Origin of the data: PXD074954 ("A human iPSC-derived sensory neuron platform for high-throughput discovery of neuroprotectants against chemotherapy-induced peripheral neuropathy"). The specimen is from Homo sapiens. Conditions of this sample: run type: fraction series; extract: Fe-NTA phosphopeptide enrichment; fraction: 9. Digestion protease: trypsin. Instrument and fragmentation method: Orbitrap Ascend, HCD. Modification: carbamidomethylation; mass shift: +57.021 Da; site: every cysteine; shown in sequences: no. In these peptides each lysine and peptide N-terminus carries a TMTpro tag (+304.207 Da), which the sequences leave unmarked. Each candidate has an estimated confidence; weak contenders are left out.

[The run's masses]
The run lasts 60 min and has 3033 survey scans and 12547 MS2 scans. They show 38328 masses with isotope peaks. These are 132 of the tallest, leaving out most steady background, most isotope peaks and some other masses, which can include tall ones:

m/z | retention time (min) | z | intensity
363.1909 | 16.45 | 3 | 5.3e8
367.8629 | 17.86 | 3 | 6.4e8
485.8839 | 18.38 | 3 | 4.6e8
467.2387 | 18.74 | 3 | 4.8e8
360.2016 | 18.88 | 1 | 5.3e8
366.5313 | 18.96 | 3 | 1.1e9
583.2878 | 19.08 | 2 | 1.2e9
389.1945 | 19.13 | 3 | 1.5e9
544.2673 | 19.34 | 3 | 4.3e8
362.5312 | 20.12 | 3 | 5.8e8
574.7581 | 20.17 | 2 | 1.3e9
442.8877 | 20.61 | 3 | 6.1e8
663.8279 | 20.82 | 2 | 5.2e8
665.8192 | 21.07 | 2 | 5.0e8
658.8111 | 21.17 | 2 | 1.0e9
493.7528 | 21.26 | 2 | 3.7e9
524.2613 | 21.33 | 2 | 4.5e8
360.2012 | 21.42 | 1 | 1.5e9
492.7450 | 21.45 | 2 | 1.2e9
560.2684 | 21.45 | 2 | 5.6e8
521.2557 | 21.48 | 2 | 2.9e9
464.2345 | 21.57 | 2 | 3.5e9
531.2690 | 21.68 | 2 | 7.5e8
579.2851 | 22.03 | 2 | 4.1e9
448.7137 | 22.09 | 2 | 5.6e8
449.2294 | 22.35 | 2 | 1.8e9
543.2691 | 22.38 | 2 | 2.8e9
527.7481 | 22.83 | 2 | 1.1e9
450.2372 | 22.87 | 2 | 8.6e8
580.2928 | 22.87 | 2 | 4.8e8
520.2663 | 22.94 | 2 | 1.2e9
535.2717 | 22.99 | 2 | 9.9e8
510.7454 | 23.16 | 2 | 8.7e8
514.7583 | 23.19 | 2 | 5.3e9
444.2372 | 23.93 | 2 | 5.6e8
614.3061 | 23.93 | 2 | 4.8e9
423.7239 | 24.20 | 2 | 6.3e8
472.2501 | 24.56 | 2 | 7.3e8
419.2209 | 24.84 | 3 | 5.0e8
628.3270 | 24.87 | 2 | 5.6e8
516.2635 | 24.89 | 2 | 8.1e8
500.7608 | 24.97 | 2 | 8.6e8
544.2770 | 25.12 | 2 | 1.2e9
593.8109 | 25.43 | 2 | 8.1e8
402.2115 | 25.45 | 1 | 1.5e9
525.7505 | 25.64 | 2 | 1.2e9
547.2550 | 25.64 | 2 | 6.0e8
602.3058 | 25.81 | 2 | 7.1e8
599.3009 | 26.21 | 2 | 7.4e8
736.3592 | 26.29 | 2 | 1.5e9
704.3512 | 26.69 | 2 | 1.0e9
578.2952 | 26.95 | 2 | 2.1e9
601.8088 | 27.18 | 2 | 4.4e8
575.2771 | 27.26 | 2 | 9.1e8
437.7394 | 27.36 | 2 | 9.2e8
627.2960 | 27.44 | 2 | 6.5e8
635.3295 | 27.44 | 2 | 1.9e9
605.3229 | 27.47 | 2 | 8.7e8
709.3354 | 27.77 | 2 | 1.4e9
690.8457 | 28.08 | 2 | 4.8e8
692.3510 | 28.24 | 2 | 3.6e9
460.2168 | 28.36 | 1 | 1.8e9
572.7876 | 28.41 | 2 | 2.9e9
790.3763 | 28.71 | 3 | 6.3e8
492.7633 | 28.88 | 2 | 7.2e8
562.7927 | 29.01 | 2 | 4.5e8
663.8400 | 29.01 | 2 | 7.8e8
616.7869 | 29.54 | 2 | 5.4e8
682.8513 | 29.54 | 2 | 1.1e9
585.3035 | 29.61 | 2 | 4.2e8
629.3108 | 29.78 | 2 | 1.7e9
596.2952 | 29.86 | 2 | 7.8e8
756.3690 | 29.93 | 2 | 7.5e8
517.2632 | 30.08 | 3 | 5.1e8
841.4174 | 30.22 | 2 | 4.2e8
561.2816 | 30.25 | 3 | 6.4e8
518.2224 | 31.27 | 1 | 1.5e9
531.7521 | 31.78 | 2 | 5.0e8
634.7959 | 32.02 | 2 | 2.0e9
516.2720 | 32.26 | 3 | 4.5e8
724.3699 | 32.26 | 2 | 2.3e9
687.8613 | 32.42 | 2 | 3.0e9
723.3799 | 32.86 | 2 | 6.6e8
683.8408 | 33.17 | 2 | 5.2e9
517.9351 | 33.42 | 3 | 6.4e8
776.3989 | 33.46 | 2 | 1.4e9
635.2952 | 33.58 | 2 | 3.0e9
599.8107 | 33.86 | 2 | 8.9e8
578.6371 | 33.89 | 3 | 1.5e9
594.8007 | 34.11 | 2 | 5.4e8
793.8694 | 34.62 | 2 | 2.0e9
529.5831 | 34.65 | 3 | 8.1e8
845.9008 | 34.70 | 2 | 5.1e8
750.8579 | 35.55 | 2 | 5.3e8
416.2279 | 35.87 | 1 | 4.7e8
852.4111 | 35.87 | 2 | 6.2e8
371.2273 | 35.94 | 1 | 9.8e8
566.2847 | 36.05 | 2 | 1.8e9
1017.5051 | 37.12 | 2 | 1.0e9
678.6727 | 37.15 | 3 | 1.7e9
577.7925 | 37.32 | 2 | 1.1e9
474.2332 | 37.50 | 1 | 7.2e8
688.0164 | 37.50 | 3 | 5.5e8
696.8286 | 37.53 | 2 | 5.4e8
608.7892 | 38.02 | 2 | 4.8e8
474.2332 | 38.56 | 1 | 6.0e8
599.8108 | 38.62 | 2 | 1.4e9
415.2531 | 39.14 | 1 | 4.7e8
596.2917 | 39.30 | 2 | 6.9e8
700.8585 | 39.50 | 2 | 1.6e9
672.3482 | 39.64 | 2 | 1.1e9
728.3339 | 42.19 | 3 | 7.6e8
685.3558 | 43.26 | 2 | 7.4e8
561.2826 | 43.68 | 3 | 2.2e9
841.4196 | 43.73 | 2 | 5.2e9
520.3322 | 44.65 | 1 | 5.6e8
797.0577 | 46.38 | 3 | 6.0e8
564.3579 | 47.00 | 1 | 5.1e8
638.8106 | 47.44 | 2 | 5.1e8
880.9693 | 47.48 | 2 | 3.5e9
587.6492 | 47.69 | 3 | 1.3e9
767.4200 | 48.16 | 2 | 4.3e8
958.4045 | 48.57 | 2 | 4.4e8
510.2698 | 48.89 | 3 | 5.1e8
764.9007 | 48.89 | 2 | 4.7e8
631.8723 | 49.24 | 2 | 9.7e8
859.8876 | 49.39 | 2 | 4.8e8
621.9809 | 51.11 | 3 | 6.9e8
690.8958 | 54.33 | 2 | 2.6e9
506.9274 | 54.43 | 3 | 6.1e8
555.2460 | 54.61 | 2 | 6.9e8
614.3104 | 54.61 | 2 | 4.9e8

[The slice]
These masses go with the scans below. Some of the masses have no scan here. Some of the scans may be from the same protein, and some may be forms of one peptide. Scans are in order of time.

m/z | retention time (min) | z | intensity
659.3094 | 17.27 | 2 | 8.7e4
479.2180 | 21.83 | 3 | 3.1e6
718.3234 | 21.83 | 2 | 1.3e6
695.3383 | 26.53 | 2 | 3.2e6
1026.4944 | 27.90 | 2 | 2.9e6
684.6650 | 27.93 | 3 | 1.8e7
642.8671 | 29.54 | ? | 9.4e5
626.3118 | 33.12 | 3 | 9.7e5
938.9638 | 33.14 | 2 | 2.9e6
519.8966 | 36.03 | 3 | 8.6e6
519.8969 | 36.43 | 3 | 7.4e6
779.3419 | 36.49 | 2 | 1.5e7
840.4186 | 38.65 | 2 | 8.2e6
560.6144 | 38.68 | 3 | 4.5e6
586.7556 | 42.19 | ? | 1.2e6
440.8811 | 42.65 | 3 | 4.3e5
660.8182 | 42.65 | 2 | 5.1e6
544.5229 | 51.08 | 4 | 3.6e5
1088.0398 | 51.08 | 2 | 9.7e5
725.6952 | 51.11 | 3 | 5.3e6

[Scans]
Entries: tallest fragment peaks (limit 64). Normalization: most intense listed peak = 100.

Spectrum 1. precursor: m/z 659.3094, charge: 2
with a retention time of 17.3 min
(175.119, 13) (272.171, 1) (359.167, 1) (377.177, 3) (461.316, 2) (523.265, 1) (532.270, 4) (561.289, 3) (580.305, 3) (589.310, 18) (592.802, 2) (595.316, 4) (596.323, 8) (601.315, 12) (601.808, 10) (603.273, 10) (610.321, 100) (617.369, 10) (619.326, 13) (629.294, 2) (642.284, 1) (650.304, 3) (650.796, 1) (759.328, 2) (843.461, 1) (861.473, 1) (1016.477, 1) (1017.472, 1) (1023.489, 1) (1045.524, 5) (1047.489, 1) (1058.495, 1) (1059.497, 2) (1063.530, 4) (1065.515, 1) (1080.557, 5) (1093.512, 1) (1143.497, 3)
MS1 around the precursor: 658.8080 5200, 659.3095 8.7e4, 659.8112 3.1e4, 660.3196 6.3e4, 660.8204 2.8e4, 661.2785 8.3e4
Shortlist:
* RSS[+79.9663]PESDR (80%)
* RS[+79.9663]SPESDR (20%)
Interpreted peaks (top candidate):
| m/z | ion |
|---|---|
| 175.12 | y1+ |
| 359.17 | y3-H2O+ |
| 377.18 | y3+ |
| 461.32 | b1+ |
| 523.27 | b7-H3PO4++ |
| 603.27 | y5+ |
| 610.32 | prec-H3PO4++ |
| 617.37 | b3-H3PO4+ |
| 650.30 | prec-H2O++ |
| 650.80 | prec-NH3++ |
| 759.33 | y7-H3PO4+ |
| 843.46 | b5-H3PO4+ |
| 1045.52 | b7-H3PO4+ |
| 1143.50 | b7+ |

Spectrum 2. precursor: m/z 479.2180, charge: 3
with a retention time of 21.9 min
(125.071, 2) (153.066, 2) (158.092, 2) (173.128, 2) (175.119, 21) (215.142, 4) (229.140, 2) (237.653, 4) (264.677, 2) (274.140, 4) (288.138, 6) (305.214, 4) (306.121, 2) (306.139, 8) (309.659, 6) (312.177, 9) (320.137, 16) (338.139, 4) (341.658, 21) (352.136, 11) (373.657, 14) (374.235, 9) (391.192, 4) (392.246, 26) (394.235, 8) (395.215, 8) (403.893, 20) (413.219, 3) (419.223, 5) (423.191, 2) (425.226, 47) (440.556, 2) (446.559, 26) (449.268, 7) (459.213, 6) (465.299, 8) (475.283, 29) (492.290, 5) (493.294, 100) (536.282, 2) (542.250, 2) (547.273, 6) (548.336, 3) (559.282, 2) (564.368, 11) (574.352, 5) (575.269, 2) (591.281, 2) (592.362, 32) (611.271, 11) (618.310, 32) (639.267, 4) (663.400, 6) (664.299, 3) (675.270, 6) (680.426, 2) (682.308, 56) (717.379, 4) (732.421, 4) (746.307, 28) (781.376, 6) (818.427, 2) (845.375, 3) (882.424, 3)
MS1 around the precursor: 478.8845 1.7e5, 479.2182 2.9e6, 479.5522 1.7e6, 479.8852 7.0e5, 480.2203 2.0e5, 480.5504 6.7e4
Shortlist:
* STVAS[+79.9663]M[+15.9949]M[+15.9949]HR (99%)
Interpreted peaks:
| m/z | ion |
|---|---|
| 158.09 | y1-NH3+ |
| 175.12 | y1+ |
| 305.21 | intact tag |
| 312.18 | y2+ |
| 338.14 | y5-H3PO4++ |
| 373.66 | y6-H3PO4++ |
| 392.25 | b1+ |
| 395.22 | y3-CH4SO+ |
| 423.19 | y7-H3PO4++ |
| 446.56 | prec-H3PO4+++ |
| 459.21 | y3+ |
| 465.30 | a2+ |
| 475.28 | b2-H2O+ |
| 493.29 | b2+ |
| 542.25 | y4-CH4SO+ |
| 564.37 | a3+ |
| 574.35 | b3-H2O+ |
| 592.36 | b3+ |
| 663.40 | b4+ |
| 675.27 | y5-H3PO4+ |
| 732.42 | b5-H3PO4+ |
| 746.31 | y6-H3PO4+ |
| 845.38 | y7-H3PO4+ |

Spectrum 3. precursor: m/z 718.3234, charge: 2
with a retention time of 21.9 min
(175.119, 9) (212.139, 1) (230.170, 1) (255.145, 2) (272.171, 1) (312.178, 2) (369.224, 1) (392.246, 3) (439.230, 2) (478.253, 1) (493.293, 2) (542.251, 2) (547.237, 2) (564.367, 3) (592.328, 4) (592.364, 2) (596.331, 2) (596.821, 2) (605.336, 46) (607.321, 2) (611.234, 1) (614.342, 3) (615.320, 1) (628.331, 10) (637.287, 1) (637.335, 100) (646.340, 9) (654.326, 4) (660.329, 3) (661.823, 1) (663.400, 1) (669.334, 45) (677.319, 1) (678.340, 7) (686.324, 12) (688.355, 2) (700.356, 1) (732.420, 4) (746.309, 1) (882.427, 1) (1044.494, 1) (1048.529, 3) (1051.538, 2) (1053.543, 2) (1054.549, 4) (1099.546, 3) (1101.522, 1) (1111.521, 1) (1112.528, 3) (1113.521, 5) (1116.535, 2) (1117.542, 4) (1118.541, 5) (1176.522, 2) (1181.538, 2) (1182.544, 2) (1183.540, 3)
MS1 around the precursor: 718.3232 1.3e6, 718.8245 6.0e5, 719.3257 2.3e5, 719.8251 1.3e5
Same neutral mass as scan 2, at another charge and at about the same time. Recurring here: scan 2's b1+, b2+, b3+, b4+, y1+ and y2+.
Shortlist:
* STVAS[+79.9663]M[+15.9949]M[+15.9949]HR (99%)
Interpreted peaks:
| m/z | ion |
|---|---|
| 175.12 | y1+ |
| 312.18 | y2+ |
| 392.25 | b1+ |
| 493.29 | b2+ |
| 542.25 | y4-CH4SO+ |
| 564.37 | a3+ |
| 592.36 | b3+ |
| 663.40 | b4+ |
| 669.33 | prec-H3PO4++ |
| 686.32 | prec-CH4SO++ |
| 732.42 | b5-H3PO4+ |
| 746.31 | y6-H3PO4+ |

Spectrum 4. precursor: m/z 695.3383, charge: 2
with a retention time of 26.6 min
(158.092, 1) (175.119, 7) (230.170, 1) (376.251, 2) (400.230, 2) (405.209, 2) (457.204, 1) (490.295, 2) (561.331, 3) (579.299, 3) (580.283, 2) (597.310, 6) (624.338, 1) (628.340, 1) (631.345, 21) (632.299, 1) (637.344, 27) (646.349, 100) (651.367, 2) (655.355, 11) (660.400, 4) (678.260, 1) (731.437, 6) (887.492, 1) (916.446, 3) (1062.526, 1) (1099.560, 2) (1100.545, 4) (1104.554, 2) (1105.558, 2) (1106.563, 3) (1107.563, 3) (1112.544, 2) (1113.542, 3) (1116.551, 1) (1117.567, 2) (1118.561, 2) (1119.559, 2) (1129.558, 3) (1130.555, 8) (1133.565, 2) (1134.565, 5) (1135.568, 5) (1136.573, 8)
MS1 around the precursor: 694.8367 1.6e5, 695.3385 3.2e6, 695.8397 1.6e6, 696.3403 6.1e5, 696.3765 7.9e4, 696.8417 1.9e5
Shortlist:
* ANAVASS[+79.9663]TER (65%)
* ANAVAS[+79.9663]STER (35%)
Interpreted peaks (top candidate):
| m/z | ion |
|---|---|
| 158.09 | y1-NH3+ |
| 175.12 | y1+ |
| 376.25 | b1+ |
| 405.21 | y3+ |
| 490.30 | b2+ |
| 561.33 | b3+ |
| 632.30 | y6-H3PO4+ |
| 646.35 | prec-H3PO4++ |
| 660.40 | b4+ |
| 731.44 | b5+ |
| 887.49 | b7-H3PO4+ |
| 916.45 | y9-H3PO4+ |

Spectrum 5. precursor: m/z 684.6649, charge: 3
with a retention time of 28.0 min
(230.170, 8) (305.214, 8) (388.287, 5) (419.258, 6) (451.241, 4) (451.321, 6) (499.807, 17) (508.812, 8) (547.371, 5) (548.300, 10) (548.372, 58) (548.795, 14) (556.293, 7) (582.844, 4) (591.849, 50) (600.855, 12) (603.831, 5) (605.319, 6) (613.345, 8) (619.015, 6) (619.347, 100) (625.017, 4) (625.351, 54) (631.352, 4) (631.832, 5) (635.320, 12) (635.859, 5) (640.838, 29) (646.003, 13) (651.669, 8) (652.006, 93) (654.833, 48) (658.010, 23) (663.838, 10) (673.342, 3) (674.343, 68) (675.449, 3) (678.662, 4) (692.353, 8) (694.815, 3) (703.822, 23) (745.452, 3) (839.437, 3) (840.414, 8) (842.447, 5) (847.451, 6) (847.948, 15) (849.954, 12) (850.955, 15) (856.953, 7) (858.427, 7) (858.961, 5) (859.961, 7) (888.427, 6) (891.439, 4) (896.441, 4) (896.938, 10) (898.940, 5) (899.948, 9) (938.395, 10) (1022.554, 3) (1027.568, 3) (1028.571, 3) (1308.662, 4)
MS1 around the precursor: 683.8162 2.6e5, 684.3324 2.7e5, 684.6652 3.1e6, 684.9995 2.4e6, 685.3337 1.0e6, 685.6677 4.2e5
Shortlist:
* NEGS[+79.9663]PSPRQS[+79.9663]PK (85%)
* NEGSPS[+79.9663]PRQS[+79.9663]PK (10%)
Interpreted peaks (top candidate):
| m/z | ion |
|---|---|
| 305.21 | intact tag |
| 419.26 | b1+ |
| 451.32 | y1+ |
| 499.81 | y6-H3PO4++ |
| 548.30 | b2+ |
| 548.37 | y2+ |
| 548.80 | y6++ |
| 556.29 | b8-H3PO4++ |
| 591.85 | y8-H3PO4++ |
| 605.32 | b3+ |
| 631.83 | y8-H2O++ |
| 640.84 | y8++ |
| 652.01 | prec-H3PO4+++ |
| 674.34 | b4-H3PO4+ |
| 678.66 | prec-H2O+++ |
| 703.82 | b10-H3PO4++ |
| 745.45 | y4-H3PO4+ |
| 858.43 | b6-H3PO4+ |
| 938.40 | b6-H2O+ |

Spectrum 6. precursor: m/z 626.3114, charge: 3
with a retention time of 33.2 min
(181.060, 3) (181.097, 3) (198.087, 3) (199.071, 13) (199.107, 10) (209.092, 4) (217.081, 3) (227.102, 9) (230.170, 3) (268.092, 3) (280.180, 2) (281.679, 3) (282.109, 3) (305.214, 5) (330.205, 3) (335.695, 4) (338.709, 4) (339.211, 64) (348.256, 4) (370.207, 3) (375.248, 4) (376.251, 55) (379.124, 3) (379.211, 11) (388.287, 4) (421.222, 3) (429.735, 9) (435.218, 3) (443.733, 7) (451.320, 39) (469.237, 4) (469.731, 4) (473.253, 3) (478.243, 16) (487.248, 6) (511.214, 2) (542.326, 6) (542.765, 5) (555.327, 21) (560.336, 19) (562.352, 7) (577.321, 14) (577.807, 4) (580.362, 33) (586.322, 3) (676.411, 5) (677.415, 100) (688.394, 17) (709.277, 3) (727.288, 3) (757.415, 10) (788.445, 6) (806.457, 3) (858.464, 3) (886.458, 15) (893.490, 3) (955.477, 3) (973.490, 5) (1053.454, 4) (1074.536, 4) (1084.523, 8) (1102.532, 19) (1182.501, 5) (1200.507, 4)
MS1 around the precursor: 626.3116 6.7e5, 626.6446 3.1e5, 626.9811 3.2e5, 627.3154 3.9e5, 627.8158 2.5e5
Shortlist:
* APSQS[+79.9663]ESEPEK (99%)
Interpreted peaks:
| m/z | ion |
|---|---|
| 199.07 | internal ES-H2O |
| 199.11 | internal EP-CO |
| 209.09 | internal EP-H2O |
| 217.08 | internal ES |
| 227.10 | internal EP |
| 281.68 | y2-H2O++ |
| 305.21 | intact tag |
| 330.21 | y3-H2O++ |
| 339.21 | y3++ |
| 348.26 | a1+ |
| 376.25 | b1+ |
| 451.32 | y1+ |
| 542.33 | b3-H2O+ |
| 560.34 | b3+ |
| 562.35 | y2-H2O+ |
| 580.36 | y2+ |
| 677.42 | y3+ |
| 688.39 | b4+ |
| 757.42 | b5-H3PO4+ |
| 788.45 | y4-H2O+ |
| 806.46 | y4+ |
| 886.46 | b6-H3PO4+ |
| 893.49 | y5+ |
| 973.49 | b7-H3PO4+ |
| 1053.45 | b7-H2O+ |
| 1102.53 | b8-H3PO4+ |
| 1182.50 | b8-H2O+ |
| 1200.51 | b8+ |

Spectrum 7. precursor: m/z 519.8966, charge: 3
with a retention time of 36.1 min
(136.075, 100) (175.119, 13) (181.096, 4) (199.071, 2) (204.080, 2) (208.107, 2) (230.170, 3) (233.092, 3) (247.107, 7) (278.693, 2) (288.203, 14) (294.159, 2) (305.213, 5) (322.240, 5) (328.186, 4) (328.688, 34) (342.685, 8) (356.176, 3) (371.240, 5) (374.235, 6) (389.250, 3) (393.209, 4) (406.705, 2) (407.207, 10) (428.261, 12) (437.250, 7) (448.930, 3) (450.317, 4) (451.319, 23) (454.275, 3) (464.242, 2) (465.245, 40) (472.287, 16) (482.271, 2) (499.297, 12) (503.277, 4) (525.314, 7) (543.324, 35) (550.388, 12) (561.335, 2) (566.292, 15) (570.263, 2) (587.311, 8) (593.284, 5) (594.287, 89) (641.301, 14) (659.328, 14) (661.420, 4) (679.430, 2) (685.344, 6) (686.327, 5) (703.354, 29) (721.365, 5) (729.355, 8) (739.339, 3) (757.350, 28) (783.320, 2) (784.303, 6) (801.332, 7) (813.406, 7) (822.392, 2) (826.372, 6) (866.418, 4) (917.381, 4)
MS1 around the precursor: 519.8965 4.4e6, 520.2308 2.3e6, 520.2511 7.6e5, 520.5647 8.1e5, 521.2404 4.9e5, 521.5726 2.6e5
Shortlist:
* CEYCATT[+79.9663]LR (55%)
* CEYCAT[+79.9663]TLR (45%)
Interpreted peaks (top candidate):
| m/z | ion |
|---|---|
| 136.08 | Y immonium |
| 175.12 | y1+ |
| 288.20 | y2+ |
| 305.21 | intact tag |
| 371.24 | y3-H3PO4+ |
| 437.25 | a1+ |
| 465.25 | b1+ |
| 472.29 | y4-H3PO4+ |
| 543.32 | y5-H3PO4+ |
| 566.29 | a2+ |
| 570.26 | y4+ |
| 594.29 | b2+ |
| 641.30 | y5+ |
| 703.35 | y6-H3PO4+ |
| 729.36 | a3+ |
| 739.34 | b3-H2O+ |
| 757.35 | b3+ |
| 783.32 | y6-H2O+ |
| 784.30 | y6-NH3+ |
| 801.33 | y6+ |
| 866.42 | y7-H3PO4+ |
| 917.38 | b4+ |

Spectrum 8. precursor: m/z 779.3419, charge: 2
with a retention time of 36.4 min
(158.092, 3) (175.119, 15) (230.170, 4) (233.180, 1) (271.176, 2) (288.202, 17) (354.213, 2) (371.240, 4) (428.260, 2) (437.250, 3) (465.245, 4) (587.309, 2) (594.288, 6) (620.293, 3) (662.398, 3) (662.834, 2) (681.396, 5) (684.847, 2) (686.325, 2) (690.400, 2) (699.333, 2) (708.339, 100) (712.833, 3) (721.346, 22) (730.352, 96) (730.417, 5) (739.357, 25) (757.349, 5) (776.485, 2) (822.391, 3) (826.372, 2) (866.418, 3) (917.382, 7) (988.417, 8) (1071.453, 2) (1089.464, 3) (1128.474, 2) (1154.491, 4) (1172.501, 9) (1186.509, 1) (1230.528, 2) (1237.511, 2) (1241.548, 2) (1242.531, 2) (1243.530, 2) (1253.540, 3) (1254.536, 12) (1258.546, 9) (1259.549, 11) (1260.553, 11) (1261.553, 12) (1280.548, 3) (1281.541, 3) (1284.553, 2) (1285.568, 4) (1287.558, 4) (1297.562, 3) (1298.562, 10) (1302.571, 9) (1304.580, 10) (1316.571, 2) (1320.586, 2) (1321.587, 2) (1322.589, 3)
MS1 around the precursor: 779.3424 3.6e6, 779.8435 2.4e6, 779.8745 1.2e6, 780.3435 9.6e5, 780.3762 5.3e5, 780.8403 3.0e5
Shortlist:
* CEYCATT[+79.9663]LR (98%)
Interpreted peaks:
| m/z | ion |
|---|---|
| 158.09 | y1-NH3+ |
| 175.12 | y1+ |
| 271.18 | y2-NH3+ |
| 288.20 | y2+ |
| 371.24 | y3-H3PO4+ |
| 437.25 | a1+ |
| 465.25 | b1+ |
| 594.29 | b2+ |
| 730.35 | prec-H3PO4++ |
| 757.35 | b3+ |
| 866.42 | y7-H3PO4+ |
| 917.38 | b4+ |
| 988.42 | b5+ |
| 1071.45 | b6-H2O+ |
| 1089.46 | b6+ |
| 1172.50 | b7-H3PO4+ |

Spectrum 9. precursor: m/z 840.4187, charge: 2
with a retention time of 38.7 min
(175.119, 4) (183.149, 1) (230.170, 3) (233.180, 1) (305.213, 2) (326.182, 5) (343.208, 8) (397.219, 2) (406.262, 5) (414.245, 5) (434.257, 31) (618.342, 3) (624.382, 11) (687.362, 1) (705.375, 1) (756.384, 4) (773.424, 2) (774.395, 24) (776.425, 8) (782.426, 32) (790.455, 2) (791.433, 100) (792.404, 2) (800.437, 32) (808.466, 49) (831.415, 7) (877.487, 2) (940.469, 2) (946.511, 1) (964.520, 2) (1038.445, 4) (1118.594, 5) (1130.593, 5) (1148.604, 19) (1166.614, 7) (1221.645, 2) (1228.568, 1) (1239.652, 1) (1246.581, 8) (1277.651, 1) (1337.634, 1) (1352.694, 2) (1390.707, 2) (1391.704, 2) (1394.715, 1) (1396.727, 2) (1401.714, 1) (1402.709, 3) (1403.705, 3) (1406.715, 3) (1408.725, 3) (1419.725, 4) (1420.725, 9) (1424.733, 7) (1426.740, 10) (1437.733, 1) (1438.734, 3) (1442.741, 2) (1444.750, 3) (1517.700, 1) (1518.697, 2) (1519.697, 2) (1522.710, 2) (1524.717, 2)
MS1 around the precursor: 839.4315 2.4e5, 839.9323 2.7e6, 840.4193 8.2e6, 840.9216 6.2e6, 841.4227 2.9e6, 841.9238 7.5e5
Shortlist:
* EPSSS[+79.9663]PSPLAPAR (90%)
* EPSSSPS[+79.9663]PLAPAR (10%)
Interpreted peaks (top candidate):
| m/z | ion |
|---|---|
| 175.12 | y1+ |
| 305.21 | intact tag |
| 326.18 | y3-NH3+ |
| 343.21 | y3+ |
| 397.22 | y4-NH3+ |
| 406.26 | a1+ |
| 414.25 | y4+ |
| 434.26 | b1+ |
| 618.34 | b3+ |
| 624.38 | y6+ |
| 687.36 | b4-H2O+ |
| 705.38 | b4+ |
| 774.40 | b5-H3PO4+ |
| 790.46 | y8-H2O+ |
| 791.43 | prec-H3PO4++ |
| 808.47 | y8+ |
| 831.42 | prec-H2O++ |
| 877.49 | y9-H3PO4+ |
| 964.52 | y10-H3PO4+ |
| 1038.45 | b7-H2O+ |
| 1148.60 | y12-H3PO4+ |
| 1228.57 | y12-H2O+ |
| 1239.65 | b10-H3PO4+ |
| 1246.58 | y12+ |
| 1337.63 | b10+ |

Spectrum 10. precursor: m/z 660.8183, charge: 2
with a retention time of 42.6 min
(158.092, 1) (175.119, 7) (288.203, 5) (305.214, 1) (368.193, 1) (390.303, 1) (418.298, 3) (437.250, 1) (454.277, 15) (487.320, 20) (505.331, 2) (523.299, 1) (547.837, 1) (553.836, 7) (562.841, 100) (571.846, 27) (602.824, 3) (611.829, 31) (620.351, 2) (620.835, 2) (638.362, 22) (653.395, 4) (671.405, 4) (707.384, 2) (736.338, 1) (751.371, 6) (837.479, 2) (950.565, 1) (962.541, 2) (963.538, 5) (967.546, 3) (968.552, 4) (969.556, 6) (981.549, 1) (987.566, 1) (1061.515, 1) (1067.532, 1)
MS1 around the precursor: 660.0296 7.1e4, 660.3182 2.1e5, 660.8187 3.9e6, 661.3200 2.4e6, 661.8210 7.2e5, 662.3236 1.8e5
Shortlist:
* LS[+79.9663]PSPS[+79.9663]LR (90%)
* LS[+79.9663]PS[+79.9663]PSLR (10%)
Interpreted peaks (top candidate):
| m/z | ion |
|---|---|
| 158.09 | y1-NH3+ |
| 175.12 | y1+ |
| 288.20 | y2+ |
| 305.21 | intact tag |
| 390.30 | a1+ |
| 418.30 | b1+ |
| 454.28 | y4-H3PO4+ |
| 487.32 | b2-H3PO4+ |
| 611.83 | prec-H3PO4++ |
| 638.36 | y6-H3PO4+ |
| 671.41 | b4-H3PO4+ |
| 736.34 | y6+ |
| 751.37 | b4-H2O+ |

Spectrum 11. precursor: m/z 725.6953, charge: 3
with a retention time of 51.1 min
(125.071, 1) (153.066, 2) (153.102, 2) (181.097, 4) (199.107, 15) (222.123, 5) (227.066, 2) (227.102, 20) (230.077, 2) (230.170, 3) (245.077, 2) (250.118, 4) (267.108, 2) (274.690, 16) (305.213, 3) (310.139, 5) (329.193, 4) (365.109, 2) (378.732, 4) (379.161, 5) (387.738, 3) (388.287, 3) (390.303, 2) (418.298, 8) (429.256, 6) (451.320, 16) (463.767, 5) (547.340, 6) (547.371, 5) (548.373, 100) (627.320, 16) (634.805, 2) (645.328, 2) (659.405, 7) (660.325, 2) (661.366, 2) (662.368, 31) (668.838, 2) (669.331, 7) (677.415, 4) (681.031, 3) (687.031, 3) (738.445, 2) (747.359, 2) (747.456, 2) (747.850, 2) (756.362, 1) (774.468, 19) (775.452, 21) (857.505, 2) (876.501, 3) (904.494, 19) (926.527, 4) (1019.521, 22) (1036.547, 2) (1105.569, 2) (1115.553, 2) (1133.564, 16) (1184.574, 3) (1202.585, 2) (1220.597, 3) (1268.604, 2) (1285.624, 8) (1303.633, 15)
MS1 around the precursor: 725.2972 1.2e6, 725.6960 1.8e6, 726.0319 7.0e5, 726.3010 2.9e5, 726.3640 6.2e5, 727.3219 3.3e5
Shortlist:
* LEDLEDNST[+79.9663]PEPK (98%)
Interpreted peaks:
| m/z | ion |
|---|---|
| 199.11 | internal PE-CO |
| 227.07 | internal ED-H2O |
| 227.10 | internal PE |
| 230.08 | internal DN |
| 245.08 | internal ED |
| 274.69 | y2++ |
| 305.21 | intact tag |
| 378.73 | y4-H2O++ |
| 387.74 | y4++ |
| 390.30 | a1+ |
| 418.30 | b1+ |
| 429.26 | y5-H3PO4++ |
| 451.32 | y1+ |
| 547.34 | b2+ |
| 548.37 | y2+ |
| 659.41 | y3-H2O+ |
| 662.37 | b3+ |
| 677.42 | y3+ |
| 747.46 | a4+ |
| 774.47 | y4+ |
| 775.45 | b4+ |
| 857.51 | y5-H3PO4+ |
| 876.50 | a5+ |
| 904.49 | b5+ |
| 1019.52 | b6+ |
| 1105.57 | a7+ |
| 1115.55 | b7-H2O+ |
| 1133.56 | b7+ |
| 1202.59 | b8-H2O+ |
| 1220.60 | b8+ |
| 1303.63 | b9-H3PO4+ |

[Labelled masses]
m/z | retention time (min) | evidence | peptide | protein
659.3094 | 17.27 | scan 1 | RSS[+79.9663]PESDR (site uncertain) | ZC3H13
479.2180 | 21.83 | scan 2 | STVAS[+79.9663]M[+15.9949]M[+15.9949]HR | CAMK2G (or a close relative)
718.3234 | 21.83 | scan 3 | STVAS[+79.9663]M[+15.9949]M[+15.9949]HR | CAMK2G (or a close relative)
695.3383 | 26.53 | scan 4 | ANAVASS[+79.9663]TER (site uncertain) | MICAL3
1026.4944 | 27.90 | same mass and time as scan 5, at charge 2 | NEGS[+79.9663]PSPRQS[+79.9663]PK (site uncertain) | ZC3H13
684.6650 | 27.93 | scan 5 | NEGS[+79.9663]PSPRQS[+79.9663]PK (site uncertain) | ZC3H13
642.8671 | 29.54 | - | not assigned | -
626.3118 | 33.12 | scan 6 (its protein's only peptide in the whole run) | APSQS[+79.9663]ESEPEK | MPDZ (rests on one peptide)
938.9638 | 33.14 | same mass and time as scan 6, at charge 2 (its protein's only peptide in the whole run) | APSQS[+79.9663]ESEPEK | MPDZ (rests on one peptide)
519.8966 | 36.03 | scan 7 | CEYCATT[+79.9663]LR (site uncertain) | MICAL3
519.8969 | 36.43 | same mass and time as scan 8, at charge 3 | CEYCATT[+79.9663]LR | MICAL3
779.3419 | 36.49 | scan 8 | CEYCATT[+79.9663]LR | MICAL3
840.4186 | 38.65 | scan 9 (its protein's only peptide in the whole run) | EPSSS[+79.9663]PSPLAPAR (site uncertain) | RSPH4A (rests on one peptide)
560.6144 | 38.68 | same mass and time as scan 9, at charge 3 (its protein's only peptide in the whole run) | EPSSS[+79.9663]PSPLAPAR (site uncertain) | RSPH4A (rests on one peptide)
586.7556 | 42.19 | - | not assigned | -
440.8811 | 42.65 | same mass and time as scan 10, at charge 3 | LS[+79.9663]PSPS[+79.9663]LR (site uncertain) | ZC3H13
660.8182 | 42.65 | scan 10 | LS[+79.9663]PSPS[+79.9663]LR (site uncertain) | ZC3H13
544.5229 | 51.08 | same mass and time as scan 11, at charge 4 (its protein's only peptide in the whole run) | LEDLEDNST[+79.9663]PEPK | GPBP1L1 (rests on one peptide)
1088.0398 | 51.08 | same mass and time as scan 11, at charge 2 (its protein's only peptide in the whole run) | LEDLEDNST[+79.9663]PEPK | GPBP1L1 (rests on one peptide)
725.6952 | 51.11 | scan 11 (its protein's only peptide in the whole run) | LEDLEDNST[+79.9663]PEPK | GPBP1L1 (rests on one peptide)

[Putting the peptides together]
- Scans 1, 5 and 10: 3 peptides of Zinc finger CCCH domain-containing protein 13 (ZC3H13, Q5T200). These scans cover residues 206-213, 828-839 and 1277-1284 of its 1668 residues.
- Scans 4, 7 and 8: 2 peptides of [F-actin]-monooxygenase MICAL3 (MICAL3, Q7RTP6). These scans cover residues 791-799 and 857-866 of its 2002 residues.